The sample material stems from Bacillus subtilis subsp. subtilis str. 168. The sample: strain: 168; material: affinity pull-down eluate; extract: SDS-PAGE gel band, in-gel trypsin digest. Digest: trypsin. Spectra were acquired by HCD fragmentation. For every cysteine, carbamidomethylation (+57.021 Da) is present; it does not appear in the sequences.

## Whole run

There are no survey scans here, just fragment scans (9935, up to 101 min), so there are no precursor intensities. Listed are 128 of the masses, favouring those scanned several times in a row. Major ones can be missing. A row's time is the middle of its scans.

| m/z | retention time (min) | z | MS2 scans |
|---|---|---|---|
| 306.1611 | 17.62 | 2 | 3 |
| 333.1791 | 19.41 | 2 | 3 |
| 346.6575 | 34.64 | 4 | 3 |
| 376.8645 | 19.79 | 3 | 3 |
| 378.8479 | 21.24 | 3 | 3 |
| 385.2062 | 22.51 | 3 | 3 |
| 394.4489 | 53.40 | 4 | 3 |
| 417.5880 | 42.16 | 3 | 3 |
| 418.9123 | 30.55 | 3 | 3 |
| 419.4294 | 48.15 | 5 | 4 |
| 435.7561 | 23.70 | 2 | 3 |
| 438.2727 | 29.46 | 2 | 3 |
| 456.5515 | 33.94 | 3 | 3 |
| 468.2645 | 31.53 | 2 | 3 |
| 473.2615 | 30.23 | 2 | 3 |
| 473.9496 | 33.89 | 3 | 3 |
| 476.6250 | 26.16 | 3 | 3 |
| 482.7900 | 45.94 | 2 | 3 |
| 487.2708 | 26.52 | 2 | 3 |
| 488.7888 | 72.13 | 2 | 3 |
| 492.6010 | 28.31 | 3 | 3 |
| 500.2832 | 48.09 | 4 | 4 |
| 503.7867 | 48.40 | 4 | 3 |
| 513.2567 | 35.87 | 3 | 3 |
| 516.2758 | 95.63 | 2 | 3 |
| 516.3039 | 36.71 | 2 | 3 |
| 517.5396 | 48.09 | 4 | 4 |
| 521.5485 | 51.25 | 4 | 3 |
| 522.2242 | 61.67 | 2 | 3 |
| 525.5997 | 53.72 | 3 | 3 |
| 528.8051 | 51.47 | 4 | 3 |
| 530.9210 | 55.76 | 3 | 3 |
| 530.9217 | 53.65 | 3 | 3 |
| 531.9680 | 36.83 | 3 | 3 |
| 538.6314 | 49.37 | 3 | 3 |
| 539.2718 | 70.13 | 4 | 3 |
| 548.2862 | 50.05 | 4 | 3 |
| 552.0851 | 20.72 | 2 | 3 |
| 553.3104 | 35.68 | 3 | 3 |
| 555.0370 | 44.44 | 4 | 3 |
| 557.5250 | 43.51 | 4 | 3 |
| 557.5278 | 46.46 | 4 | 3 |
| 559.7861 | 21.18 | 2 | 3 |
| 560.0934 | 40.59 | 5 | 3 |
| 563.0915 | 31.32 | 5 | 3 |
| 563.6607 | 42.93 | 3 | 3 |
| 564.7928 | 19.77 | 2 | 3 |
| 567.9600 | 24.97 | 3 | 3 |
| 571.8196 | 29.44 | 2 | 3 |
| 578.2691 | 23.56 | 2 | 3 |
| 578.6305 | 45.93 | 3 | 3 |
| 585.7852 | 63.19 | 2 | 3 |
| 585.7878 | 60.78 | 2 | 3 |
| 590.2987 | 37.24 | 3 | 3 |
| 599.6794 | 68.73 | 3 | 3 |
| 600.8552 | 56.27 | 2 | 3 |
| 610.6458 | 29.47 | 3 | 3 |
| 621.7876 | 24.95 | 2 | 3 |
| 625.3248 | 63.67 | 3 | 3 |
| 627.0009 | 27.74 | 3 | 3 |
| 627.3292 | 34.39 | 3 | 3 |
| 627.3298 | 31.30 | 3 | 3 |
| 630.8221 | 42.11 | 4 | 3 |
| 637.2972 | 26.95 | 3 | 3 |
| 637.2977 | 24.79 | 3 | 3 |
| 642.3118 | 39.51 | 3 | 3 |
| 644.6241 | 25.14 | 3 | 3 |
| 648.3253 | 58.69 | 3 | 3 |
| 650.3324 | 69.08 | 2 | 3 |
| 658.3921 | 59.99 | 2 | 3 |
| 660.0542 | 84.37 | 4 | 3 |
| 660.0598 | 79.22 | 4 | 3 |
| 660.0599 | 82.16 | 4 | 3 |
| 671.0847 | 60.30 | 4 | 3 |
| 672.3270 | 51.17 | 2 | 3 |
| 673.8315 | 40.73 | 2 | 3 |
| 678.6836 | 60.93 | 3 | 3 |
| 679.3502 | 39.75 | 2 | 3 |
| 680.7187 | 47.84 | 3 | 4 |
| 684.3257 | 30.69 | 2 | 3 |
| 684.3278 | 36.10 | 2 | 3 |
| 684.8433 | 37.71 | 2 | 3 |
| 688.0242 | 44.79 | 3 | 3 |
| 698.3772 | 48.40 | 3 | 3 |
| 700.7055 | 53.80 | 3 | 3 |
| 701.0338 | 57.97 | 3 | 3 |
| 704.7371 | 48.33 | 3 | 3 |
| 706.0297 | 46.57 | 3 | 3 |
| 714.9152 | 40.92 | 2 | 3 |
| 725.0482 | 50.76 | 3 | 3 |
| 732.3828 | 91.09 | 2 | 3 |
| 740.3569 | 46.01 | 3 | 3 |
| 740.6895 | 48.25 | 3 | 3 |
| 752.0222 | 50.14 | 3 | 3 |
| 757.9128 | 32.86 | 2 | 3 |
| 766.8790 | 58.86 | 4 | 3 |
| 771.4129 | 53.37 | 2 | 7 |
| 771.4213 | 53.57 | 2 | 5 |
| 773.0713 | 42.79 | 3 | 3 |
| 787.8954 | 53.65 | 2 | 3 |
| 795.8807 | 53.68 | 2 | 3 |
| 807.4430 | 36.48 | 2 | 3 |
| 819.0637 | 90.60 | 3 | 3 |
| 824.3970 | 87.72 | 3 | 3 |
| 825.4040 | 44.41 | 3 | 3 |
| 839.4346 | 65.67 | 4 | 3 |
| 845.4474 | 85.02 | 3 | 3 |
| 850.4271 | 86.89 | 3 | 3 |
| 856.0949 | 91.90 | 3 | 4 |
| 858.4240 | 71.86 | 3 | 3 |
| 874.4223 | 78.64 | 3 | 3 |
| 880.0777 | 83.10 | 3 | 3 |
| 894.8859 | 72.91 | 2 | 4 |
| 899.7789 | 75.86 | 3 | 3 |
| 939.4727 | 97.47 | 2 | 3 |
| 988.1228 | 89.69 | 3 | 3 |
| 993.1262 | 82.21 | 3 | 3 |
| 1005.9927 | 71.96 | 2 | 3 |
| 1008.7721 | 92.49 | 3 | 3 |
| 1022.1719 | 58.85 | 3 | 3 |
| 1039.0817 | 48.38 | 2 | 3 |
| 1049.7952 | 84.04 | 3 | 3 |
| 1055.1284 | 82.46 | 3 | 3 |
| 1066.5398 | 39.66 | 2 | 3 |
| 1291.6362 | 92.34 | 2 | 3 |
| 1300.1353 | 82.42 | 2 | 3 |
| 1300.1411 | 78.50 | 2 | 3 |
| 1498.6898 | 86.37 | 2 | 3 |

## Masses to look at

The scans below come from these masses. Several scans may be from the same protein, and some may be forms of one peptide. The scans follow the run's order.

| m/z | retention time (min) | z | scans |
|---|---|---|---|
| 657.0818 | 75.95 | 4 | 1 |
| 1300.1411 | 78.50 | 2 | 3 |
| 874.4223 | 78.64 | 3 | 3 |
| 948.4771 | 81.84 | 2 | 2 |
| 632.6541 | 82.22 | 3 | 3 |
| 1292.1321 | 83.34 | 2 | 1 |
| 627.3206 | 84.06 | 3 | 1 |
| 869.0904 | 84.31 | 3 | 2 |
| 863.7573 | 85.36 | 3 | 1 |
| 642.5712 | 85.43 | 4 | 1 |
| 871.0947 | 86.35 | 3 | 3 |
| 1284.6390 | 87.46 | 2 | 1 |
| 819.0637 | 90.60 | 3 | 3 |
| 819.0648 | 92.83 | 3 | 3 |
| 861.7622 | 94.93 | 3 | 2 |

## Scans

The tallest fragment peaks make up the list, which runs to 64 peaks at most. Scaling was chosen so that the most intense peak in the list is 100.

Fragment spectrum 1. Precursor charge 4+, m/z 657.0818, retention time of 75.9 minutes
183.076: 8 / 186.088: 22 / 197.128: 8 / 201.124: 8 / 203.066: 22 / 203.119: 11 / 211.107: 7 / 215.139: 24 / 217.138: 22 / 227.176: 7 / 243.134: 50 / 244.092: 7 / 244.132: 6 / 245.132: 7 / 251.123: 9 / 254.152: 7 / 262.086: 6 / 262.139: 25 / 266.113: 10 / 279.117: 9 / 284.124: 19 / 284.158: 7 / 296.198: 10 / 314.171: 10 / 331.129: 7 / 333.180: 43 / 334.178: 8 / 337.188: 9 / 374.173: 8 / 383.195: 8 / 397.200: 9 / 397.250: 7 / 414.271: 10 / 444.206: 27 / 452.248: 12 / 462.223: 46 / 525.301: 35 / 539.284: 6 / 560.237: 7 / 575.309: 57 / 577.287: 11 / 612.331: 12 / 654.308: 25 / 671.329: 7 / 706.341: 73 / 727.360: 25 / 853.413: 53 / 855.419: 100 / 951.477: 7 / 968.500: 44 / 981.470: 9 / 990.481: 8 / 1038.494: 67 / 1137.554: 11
Labelled peaks:
262.14	y2 +DK
333.18	y3 +A
462.22	y4 +E
575.31	y5 +I
706.34	y6 +M
853.41	y7 +F
981.47	y8 +Q
1038.49	y9 +G
1137.55	y10 +V
244.13	y2-H2O
444.21	y4-H2O
314.17	internal LEA
374.17	internal MIE
Interpretation: (+42.01)-M(+15.99)ISLQSDQLLEATVGQFMIEADK
How sure: 0.90
Source protein: Cyclic di-AMP receptor B (darB, O31698)

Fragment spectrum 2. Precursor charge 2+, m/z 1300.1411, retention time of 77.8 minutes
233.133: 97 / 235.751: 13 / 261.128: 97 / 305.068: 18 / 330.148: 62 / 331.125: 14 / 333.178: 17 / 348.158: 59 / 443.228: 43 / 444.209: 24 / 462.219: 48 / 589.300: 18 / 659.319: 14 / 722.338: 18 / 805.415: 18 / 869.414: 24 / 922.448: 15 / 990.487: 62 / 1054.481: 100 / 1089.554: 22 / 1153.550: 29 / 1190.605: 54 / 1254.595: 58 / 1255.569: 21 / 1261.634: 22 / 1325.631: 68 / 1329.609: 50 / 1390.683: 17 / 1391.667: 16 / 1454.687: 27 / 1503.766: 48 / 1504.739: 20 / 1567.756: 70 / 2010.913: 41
Labelled peaks:
333.18	y3 +ADK
462.22	y4 +E
722.34	y6 +M(+15.99)I
869.41	y7 +F
1054.48	y9 +GQ
1153.55	y10 +V
1254.60	y11 +T
1325.63	y12 +A
1454.69	y13 +E
1567.76	y14 +L
261.13	b2 +M(+15.99)I
348.16	b3 +S
589.30	b5 +LQ
444.21	y4-H2O
990.49	y9-CH4SO
1089.55	y10-CH4SO
1190.61	y11-CH4SO
1261.63	y12-CH4SO
1390.68	y13-CH4SO
1503.77	y14-CH4SO
330.15	b3-H2O
443.23	b4-H2O
659.32	b6-NH3
233.13	a2
331.13	internal QSD
Interpretation: M(+15.99)ISLQSDQLLEATVGQFM(+15.99)IEADK
How sure: 0.99
Source protein: Cyclic di-AMP receptor B (darB, O31698)

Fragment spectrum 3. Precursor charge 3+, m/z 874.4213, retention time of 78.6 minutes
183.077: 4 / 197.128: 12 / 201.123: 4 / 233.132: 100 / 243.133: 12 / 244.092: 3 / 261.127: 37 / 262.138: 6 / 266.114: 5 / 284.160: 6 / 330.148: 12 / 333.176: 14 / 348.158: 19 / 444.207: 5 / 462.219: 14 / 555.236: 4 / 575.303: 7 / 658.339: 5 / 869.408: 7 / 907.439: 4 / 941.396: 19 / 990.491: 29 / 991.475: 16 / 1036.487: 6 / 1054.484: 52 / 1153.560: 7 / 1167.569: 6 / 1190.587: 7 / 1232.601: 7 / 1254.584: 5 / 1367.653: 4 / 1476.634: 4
Labelled peaks:
262.14	y2 +DK
333.18	y3 +A
462.22	y4 +E
575.30	y5 +I
869.41	y7 +FM(+15.99)
1153.56	y10 +VGQ
1254.58	y11 +T
941.40	b8
1054.48	b9 +L
1167.57	b10 +L
1367.65	b12 +EA
444.21	y4-H2O
658.34	y6-CH4SO
990.49	y9-CH4SO
1036.49	y9-H2O
Interpretation: MISLQSDQLLEATVGQFM(+15.99)IEADK with a potassium ion in place of a proton (+37.956 Da) (unlocalised)
How sure: 0.40
Source protein: Cyclic di-AMP receptor B (darB, O31698), if the peptide is right

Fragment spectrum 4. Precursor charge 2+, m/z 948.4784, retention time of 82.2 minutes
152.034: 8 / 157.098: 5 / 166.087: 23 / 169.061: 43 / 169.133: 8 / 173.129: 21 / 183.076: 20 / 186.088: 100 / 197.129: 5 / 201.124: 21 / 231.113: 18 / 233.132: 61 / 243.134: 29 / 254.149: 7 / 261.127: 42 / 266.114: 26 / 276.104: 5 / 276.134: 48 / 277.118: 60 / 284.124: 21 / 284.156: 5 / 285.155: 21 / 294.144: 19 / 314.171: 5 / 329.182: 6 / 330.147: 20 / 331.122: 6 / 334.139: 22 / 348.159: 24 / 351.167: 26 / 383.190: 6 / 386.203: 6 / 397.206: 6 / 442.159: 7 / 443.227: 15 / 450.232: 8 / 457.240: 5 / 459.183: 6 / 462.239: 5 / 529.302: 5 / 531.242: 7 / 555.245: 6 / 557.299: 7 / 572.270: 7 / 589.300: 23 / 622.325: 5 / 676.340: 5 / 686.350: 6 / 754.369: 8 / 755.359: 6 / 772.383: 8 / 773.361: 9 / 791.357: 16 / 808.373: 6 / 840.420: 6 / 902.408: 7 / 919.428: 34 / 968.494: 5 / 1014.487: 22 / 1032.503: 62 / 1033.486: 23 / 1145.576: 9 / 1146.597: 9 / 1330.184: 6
Relative to scan 2, the neutral mass is about 703.33 Da lighter. Recurring here: scan 2's b2, b3 and b5. Moved by the same mass: that scan's y7 to 166.09 (y1 here), y10 to 450.23 (y4 here).
Labelled peaks:
166.09	y1 +F
294.14	y2 +Q
351.17	y3 +G
450.23	y4 +V
622.33	y6 +AT
261.13	b2 +M(+15.99)I
348.16	b3 +S
589.30	b5 +LQ
676.34	b6 +S
791.36	b7 +D
919.43	b8 +Q
1032.50	b9 +L
1145.58	b10 +L
276.13	y2-H2O
277.12	y2-NH3
334.14	y3-NH3
197.13	b2-CH4SO
330.15	b3-H2O
443.23	b4-H2O
572.27	b5-NH3
773.36	b7-H2O
902.41	b8-NH3
1014.49	b9-H2O
233.13	a2
157.10	internal VG
173.13	internal IS-CO
186.09	internal GQ
201.12	internal IS
243.13	internal LE
285.16	internal VGQ
314.17	internal LEA
329.18	internal SLQ
331.12	internal QSD
386.20	internal TVGQ
459.18	internal QSDQ
Interpretation: M(+15.99)ISLQSDQLLEATVGQF
How sure: 0.99
Source protein: Cyclic di-AMP receptor B (darB, O31698)

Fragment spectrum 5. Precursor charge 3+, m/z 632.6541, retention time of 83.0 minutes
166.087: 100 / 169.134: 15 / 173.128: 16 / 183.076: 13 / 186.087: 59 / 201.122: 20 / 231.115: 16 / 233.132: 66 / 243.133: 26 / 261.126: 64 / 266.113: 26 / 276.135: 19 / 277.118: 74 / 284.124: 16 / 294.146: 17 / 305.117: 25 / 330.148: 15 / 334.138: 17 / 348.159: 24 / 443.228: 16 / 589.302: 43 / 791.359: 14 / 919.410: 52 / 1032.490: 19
The same neutral mass as scan 4, in a different charge state. Recurring here: that scan's b2, b3, b5, b7, b8, b9, y1 and y2.
Labelled peaks:
166.09	y1 +F
294.15	y2 +Q
261.13	b2 +M(+15.99)I
348.16	b3 +S
589.30	b5 +LQ
791.36	b7 +SD
919.41	b8 +Q
1032.49	b9 +L
276.14	y2-H2O
277.12	y2-NH3
334.14	y3-NH3
330.15	b3-H2O
443.23	b4-H2O
233.13	a2
173.13	internal IS-CO
186.09	internal GQ
201.12	internal IS
243.13	internal LE
Interpretation: M(+15.99)ISLQSDQLLEATVGQF
How sure: 0.99
Source protein: Cyclic di-AMP receptor B (darB, O31698)

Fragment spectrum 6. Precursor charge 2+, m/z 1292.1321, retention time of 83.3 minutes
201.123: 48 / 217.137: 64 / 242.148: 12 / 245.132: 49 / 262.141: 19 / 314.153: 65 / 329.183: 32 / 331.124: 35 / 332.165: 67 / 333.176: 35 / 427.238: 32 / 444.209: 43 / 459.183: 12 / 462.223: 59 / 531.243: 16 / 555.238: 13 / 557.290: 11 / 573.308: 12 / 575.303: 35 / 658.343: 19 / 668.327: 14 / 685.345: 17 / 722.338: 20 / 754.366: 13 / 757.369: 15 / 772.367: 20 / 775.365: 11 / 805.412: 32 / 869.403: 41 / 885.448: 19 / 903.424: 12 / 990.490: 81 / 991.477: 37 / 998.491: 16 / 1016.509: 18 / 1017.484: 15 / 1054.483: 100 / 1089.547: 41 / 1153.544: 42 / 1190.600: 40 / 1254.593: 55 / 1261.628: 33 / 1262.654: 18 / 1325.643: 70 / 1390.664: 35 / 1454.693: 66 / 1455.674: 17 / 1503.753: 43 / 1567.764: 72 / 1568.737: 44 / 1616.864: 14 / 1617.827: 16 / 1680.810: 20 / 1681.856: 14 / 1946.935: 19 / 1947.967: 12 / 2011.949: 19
Relative to scan 2, this peptide measures about 16.02 Da lighter. Recurring here: scan 2's y6, y7, y9, y10, y11, y12, y13 and y14.
Labelled peaks:
262.14	y2 +DK
333.18	y3 +A
462.22	y4 +E
575.30	y5 +I
722.34	y6 +M(+15.99)
869.40	y7 +F
1054.48	y9 +GQ
1153.54	y10 +V
1254.59	y11 +T
1325.64	y12 +A
1454.69	y13 +E
1567.76	y14 +L
245.13	b2 +MI
332.17	b3 +S
573.31	b5 +LQ
775.37	b7 +SD
903.42	b8 +Q
1016.51	b9 +L
444.21	y4-H2O
557.29	y5-H2O
658.34	y6-CH4SO
805.41	y7-CH4SO
990.49	y9-CH4SO
1190.60	y11-CH4SO
314.15	b3-H2O
427.24	b4-H2O
757.37	b7-H2O
998.49	b9-H2O
217.14	a2
201.12	internal IS
242.15	internal LQ
329.18	internal SLQ
331.12	internal QSD
459.18	internal QSDQ
Interpretation: MISLQSDQLLEATVGQFM(+15.99)IEADK
How sure: 0.90
Source protein: Cyclic di-AMP receptor B (darB, O31698)

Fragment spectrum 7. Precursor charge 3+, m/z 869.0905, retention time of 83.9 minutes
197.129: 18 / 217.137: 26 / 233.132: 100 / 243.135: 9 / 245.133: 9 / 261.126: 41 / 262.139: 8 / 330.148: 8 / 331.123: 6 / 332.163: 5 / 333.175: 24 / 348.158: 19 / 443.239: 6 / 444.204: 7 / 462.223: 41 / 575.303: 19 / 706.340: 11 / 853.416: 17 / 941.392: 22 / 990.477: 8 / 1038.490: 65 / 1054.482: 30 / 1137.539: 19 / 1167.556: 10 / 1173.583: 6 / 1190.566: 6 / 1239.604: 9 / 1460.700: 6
Against scan 2, this peptide measures about 5.98 Da heavier. Shared peaks include that scan's b2, b3, y3 and y4.
Labelled peaks:
262.14	y2 +DK
333.18	y3 +A
462.22	y4 +E
575.30	y5 +I
706.34	y6 +M
853.42	y7 +F
1038.49	y9 +GQ
261.13	b2 +M(+15.99)I
348.16	b3 +S
941.39	b8
1054.48	b9 +L
1167.56	b10 +L
444.20	y4-H2O
197.13	b2-CH4SO
330.15	b3-H2O
990.48	b9-CH4SO
233.13	a2
217.14	internal MI-CO
243.14	internal LE
245.13	internal MI
Interpretation: M(+15.99)ISLQSDQLLEATVGQFMIEADK plus a sodium ion in place of a proton (+21.982 Da), site not determined
How sure: 0.90
Source protein: Cyclic di-AMP receptor B (darB, O31698)

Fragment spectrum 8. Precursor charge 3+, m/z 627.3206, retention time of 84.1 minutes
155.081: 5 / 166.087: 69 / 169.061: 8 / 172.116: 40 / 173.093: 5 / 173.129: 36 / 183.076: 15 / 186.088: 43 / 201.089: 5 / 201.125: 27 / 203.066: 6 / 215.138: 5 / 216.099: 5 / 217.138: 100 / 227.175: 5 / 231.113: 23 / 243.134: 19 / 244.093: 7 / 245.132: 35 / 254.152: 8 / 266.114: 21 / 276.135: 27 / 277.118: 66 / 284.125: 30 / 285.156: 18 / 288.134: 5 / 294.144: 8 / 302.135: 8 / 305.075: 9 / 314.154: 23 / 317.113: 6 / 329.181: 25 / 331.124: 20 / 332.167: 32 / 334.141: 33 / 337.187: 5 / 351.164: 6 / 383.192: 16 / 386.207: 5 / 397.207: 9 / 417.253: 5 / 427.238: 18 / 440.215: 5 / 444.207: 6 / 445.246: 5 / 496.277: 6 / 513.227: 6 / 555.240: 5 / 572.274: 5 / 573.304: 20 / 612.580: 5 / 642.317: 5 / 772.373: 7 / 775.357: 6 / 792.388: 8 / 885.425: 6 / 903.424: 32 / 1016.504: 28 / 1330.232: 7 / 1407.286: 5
Relative to scan 5, the neutral mass is about 16.00 Da lighter. Recurring here: that scan's y1 and y2. Shifted by that mass: that scan's b2 to 245.13, b3 to 332.17, b5 to 573.30, b7 to 775.36, b8 to 903.42.
Labelled peaks:
166.09	y1 +F
294.14	y2 +Q
351.16	y3 +G
245.13	b2 +MI
332.17	b3 +S
445.25	b4 +L
573.30	b5 +Q
775.36	b7 +SD
903.42	b8 +Q
1016.50	b9 +L
276.14	y2-H2O
277.12	y2-NH3
334.14	y3-NH3
314.15	b3-H2O
427.24	b4-H2O
642.32	b6-H2O
885.43	b8-H2O
217.14	a2
417.25	a4
155.08	internal AT-H2O
173.09	internal AT
173.13	internal IS-CO
186.09	internal GQ
201.13	internal IS
203.07	internal SD
215.14	internal LE-CO
216.10	internal QS
227.18	internal LL
243.13	internal LE
244.09	internal DQ
284.13	internal EAT-H2O
285.16	internal VGQ
302.14	internal EAT
329.18	internal SLQ
331.12	internal QSD
444.21	internal LQSD
Interpretation: MISLQSDQLLEATVGQF
How sure: 0.99
Source protein: Cyclic di-AMP receptor B (darB, O31698)

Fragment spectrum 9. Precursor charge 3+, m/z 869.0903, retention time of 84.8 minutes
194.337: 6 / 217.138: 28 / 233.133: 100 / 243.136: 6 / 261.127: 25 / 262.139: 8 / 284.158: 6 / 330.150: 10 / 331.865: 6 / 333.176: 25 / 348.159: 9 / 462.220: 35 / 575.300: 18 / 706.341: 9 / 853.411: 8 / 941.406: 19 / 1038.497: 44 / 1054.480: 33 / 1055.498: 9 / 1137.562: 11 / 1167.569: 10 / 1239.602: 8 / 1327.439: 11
The same precursor as scan 7. Shared peaks include that scan's b10, y2, y3, y4, y5, y6, y7 and y9.
Labelled peaks:
262.14	y2 +DK
333.18	y3 +A
462.22	y4 +E
575.30	y5 +I
706.34	y6 +M
853.41	y7 +F
1038.50	y9 +GQ
1137.56	y10 +V
261.13	b2 +M(+15.99)I
348.16	b3 +S
941.41	b8
1054.48	b9 +L
1167.57	b10 +L
284.16	b3-CH4SO
330.15	b3-H2O
233.13	a2
243.14	internal LE
Interpretation: M(+15.99)ISLQSDQLLEATVGQFMIEADK + a sodium ion in place of a proton (+21.982 Da) (site open)
How sure: 0.90
Source protein: Cyclic di-AMP receptor B (darB, O31698)

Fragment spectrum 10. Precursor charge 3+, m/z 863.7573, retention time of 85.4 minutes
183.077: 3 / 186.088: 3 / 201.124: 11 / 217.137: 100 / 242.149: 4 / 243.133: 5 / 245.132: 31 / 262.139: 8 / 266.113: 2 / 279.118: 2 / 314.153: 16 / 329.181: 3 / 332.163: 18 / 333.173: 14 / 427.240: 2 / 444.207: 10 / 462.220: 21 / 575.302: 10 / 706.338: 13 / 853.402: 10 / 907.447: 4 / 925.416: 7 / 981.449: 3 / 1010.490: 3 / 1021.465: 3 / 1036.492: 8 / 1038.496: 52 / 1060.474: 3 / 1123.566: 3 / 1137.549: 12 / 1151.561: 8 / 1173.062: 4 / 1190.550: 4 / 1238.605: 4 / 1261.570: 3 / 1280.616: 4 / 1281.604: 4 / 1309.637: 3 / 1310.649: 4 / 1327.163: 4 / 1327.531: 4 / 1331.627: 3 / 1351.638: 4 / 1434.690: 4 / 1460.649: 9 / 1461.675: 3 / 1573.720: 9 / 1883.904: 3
Against scan 9, the neutral mass is about 16.00 Da lighter. Recurring here: that scan's y2, y3, y4, y5, y6, y7 and y10. Shifted by that mass: scan 9's b2 to 245.13, b3 to 332.16, b8 to 925.42, b9 to 1038.50, b10 to 1151.56.
Labelled peaks:
262.14	y2 +DK
333.17	y3 +A
462.22	y4 +E
575.30	y5 +I
706.34	y6 +M
853.40	y7 +F
981.45	y8 +Q
1137.55	y10 +VG
1238.61	y11 +T
1309.64	y12 +A
1173.06	y21++
245.13	b2 +MI
332.16	b3 +S
925.42	b8
1038.50	b9 +L
1151.56	b10 +L
1280.62	b11 +E
1351.64	b12 +A
1883.90	b17
444.21	y4-H2O
314.15	b3-H2O
427.24	b4-H2O
1021.47	b9-NH3
1434.69	b13-H2O
217.14	a2
1010.49	a9
1123.57	a10
186.09	internal GQ
201.12	internal IS
242.15	internal LQ
243.13	internal LE
329.18	internal SLQ
1310.65	y12 isotope
Interpretation: MISLQSDQLLEATVGQFMIEADK plus a sodium ion in place of a proton (+21.982 Da), site not determined
How sure: 0.90
Source protein: Cyclic di-AMP receptor B (darB, O31698)

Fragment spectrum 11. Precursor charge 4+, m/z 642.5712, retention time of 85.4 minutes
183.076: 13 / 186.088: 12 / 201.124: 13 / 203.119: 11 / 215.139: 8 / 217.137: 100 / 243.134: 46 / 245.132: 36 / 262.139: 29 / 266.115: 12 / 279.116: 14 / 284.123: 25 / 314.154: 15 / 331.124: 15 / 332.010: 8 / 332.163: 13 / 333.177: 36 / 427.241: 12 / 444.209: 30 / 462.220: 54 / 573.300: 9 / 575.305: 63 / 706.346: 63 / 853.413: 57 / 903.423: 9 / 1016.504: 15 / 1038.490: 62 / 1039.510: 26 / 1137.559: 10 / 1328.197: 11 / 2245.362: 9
Relative to scan 6, this peptide measures about 15.99 Da lighter. Recurring here: scan 6's b3, b5, b8, b9, y2, y3, y4 and y5. Moved by the same mass: that scan's y6 to 706.35, y7 to 853.41, y9 to 1038.49, y10 to 1137.56.
Labelled peaks:
262.14	y2 +DK
333.18	y3 +A
462.22	y4 +E
575.31	y5 +I
706.35	y6 +M
853.41	y7 +F
1038.49	y9 +GQ
1137.56	y10 +V
245.13	b2 +MI
332.16	b3 +S
573.30	b5 +LQ
903.42	b8 +SDQ
1016.50	b9 +L
444.21	y4-H2O
314.15	b3-H2O
427.24	b4-H2O
217.14	a2
186.09	internal GQ
201.12	internal IS
215.14	internal LE-CO
243.13	internal LE
279.12	internal FM
331.12	internal QSD
Interpretation: MISLQSDQLLEATVGQFMIEADK
How sure: 0.90
Source protein: Cyclic di-AMP receptor B (darB, O31698)

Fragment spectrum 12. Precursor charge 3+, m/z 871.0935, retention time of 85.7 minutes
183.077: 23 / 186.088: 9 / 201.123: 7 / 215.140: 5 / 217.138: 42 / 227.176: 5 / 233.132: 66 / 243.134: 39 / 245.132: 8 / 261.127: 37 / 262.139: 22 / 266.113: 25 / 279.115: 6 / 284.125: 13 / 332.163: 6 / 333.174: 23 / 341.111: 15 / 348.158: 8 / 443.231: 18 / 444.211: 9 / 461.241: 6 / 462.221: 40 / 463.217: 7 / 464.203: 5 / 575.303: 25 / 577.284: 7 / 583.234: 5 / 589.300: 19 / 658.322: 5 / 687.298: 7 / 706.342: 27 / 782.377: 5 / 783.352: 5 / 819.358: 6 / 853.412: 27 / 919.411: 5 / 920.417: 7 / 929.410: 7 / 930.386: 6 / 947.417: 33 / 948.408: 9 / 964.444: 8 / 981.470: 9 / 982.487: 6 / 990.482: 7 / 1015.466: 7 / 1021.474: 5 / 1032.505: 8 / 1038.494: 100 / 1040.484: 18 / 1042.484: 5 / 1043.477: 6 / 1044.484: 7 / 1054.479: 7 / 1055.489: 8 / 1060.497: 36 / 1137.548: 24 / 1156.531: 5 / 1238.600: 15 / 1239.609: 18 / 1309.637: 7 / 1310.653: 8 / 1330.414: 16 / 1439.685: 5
Compared with scan 2, the neutral mass is about 11.99 Da heavier. The peaks in common include that scan's b2, b3, b5, y3 and y4.
Labelled peaks:
262.14	y2 +DK
333.17	y3 +A
462.22	y4 +E
575.30	y5 +I
706.34	y6 +M
853.41	y7 +F
981.47	y8 +Q
1038.49	y9 +G
1137.55	y10 +V
1238.60	y11 +T
1309.64	y12 +A
261.13	b2 +M(+15.99)I
348.16	b3 +S
461.24	b4 +L
589.30	b5 +Q
819.36	b7 +S(+27.99)D
947.42	b8 +Q
1060.50	b9 +L
444.21	y4-H2O
964.44	y8-NH3
1021.47	y9-NH3
443.23	b4-H2O
687.30	b6-NH3
929.41	b8-H2O
930.39	b8-NH3
1042.48	b9-H2O
1043.48	b9-NH3
233.13	a2
1032.51	a9
186.09	internal GQ
201.12	internal IS
215.14	internal LE-CO
217.14	internal MI-CO
227.18	internal LL
243.13	internal LE
245.13	internal MI
279.12	internal FM
1239.61	y11 isotope
Interpretation: M(+15.99)ISLQS(+27.99)DQLLEATVGQFMIEADK
How sure: 0.85
Source protein: Cyclic di-AMP receptor B (darB, O31698)

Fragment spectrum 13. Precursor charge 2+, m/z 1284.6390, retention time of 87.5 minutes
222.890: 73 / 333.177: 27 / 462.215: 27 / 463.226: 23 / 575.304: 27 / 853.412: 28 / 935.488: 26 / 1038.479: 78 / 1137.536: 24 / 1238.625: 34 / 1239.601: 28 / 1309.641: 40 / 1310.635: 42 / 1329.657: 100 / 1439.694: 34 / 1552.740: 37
Labelled peaks:
333.18	y3 +ADK
462.22	y4 +E
575.30	y5 +I
853.41	y7 +FM
1038.48	y9 +GQ
1238.63	y11 +TV
1309.64	y12 +A
1329.66	b12
1310.64	y12 isotope
Interpretation: MISLQSDQLLEATVGQFMIEADK selected as M+1
How sure: 0.20
Close rivals: MISLQSDQLLEATVGQ(+0.98)FMIEADK [0.15]
The extra dalton could be deamidation or an isotope peak.
Source protein: Cyclic di-AMP receptor B (darB, O31698), if the peptide is right

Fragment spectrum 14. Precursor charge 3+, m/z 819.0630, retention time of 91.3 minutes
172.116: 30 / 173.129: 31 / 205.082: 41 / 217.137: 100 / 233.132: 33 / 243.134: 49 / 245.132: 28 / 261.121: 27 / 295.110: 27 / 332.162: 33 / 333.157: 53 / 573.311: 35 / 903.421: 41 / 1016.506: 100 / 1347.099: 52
Against scan 6, the neutral mass is about 128.08 Da lighter. The peaks in common include that scan's b2, b3, b5, b8 and b9.
Labelled peaks:
205.08	y2 +AD
245.13	b2 +MI
332.16	b3 +S
573.31	b5 +LQ
903.42	b8 +SDQ
1016.51	b9 +L
217.14	a2
243.13	internal LE
295.11	internal FM(+15.99)
333.16	internal GQF
Interpretation: MISLQSDQLLEATVGQFM(+15.99)IEAD
How sure: 0.90
Source protein: Cyclic di-AMP receptor B (darB, O31698)

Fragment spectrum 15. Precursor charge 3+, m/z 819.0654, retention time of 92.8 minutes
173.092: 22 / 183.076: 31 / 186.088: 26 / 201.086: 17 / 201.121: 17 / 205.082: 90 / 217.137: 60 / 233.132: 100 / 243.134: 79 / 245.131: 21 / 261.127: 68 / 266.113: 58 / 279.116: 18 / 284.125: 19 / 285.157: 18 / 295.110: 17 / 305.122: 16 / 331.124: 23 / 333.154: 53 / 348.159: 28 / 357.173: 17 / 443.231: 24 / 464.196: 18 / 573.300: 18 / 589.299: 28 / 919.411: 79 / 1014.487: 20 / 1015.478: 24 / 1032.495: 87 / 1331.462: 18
Relative to scan 2, the neutral mass is about 144.09 Da lighter. Recurring here: scan 2's b2, b3 and b5.
Labelled peaks:
205.08	y2 +AD
261.13	b2 +M(+15.99)I
348.16	b3 +S
589.30	b5 +LQ
919.41	b8 +SDQ
1032.50	b9 +L
443.23	b4-H2O
1014.49	b9-H2O
1015.48	b9-NH3
233.13	a2
173.09	internal AT
183.08	internal EA-H2O
186.09	internal GQ
201.09	internal EA
201.12	internal IS
217.14	internal MI-CO
243.13	internal LE
245.13	internal MI
279.12	internal FM
285.16	internal VGQ
331.12	internal QSD
333.15	internal GQF
464.20	internal GQFM
Interpretation: M(+15.99)ISLQSDQLLEATVGQFMIEAD
How sure: 0.90
Source protein: Cyclic di-AMP receptor B (darB, O31698)

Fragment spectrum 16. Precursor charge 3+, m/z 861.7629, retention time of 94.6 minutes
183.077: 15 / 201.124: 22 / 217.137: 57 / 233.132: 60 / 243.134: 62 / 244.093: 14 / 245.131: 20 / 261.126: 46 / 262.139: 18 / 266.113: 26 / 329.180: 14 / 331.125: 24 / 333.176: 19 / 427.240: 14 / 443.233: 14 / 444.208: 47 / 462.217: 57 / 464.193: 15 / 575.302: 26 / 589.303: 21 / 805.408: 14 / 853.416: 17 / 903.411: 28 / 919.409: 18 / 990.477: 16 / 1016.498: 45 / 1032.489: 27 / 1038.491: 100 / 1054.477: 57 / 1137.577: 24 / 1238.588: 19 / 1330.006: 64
The same neutral mass as scan 6, at another charge, but 11 min later. A modification may sit on another residue here, which would move the fragments between the two sites. Recurring here: that scan's y2, y3, y4 and y5.
Labelled peaks:
262.14	y2 +DK
333.18	y3 +A
462.22	y4 +E
575.30	y5 +I
853.42	y7 +FM
1038.49	y9 +GQ
1137.58	y10 +V
1238.59	y11 +T
261.13	b2 +M(+15.99)I
589.30	b5 +SLQ
919.41	b8 +SDQ
1032.49	b9 +L
444.21	y4-H2O
443.23	b4-H2O
233.13	a2
201.12	internal IS
217.14	internal MI-CO
243.13	internal LE
244.09	internal DQ
245.13	internal MI
329.18	internal SLQ
331.13	internal QSD
464.19	internal GQFM
Interpretation: M(+15.99)ISLQSDQLLEATVGQFMIEADK
How sure: 0.99
Source protein: Cyclic di-AMP receptor B (darB, O31698)

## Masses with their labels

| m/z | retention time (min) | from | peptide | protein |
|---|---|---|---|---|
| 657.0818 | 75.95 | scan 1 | (+42.01)-M(+15.99)ISLQSDQLLEATVGQFMIEADK | darB |
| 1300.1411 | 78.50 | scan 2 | M(+15.99)ISLQSDQLLEATVGQFM(+15.99)IEADK | darB |
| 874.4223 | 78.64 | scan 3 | MISLQSDQLLEATVGQFM(+15.99)IEADK with a potassium ion in place of a proton (+37.956 Da) (unlocalised) (only a guess) | darB, if the peptide is right |
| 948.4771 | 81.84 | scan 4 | M(+15.99)ISLQSDQLLEATVGQF | darB |
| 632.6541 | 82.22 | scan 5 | M(+15.99)ISLQSDQLLEATVGQF | darB |
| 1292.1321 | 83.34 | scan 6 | MISLQSDQLLEATVGQFM(+15.99)IEADK | darB |
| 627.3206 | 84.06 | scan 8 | MISLQSDQLLEATVGQF | darB |
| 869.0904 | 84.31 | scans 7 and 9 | M(+15.99)ISLQSDQLLEATVGQFMIEADK with a sodium ion in place of a proton (+21.982 Da) (unlocalised) | darB |
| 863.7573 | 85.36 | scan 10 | MISLQSDQLLEATVGQFMIEADK + a sodium ion in place of a proton (+21.982 Da) (site open) | darB |
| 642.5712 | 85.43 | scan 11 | MISLQSDQLLEATVGQFMIEADK | darB |
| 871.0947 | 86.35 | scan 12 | M(+15.99)ISLQS(+27.99)DQLLEATVGQFMIEADK | darB |
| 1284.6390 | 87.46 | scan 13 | MISLQSDQLLEATVGQFMIEADK selected as M+1 (only a guess) | darB, if the peptide is right |
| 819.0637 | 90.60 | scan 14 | MISLQSDQLLEATVGQFM(+15.99)IEAD | darB |
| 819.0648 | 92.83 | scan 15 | M(+15.99)ISLQSDQLLEATVGQFMIEAD | darB |
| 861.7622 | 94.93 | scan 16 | M(+15.99)ISLQSDQLLEATVGQFMIEADK | darB |

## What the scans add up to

- Scans 1, 2, 4, 5, 6, 7, 8, 9, 10, 11, 12, 14, 15 and 16: 3 peptides of Cyclic di-AMP receptor B (darB, O31698). These scans cover residues 1-23 of its 147 residues. Scans 3 and 13 may belong here too.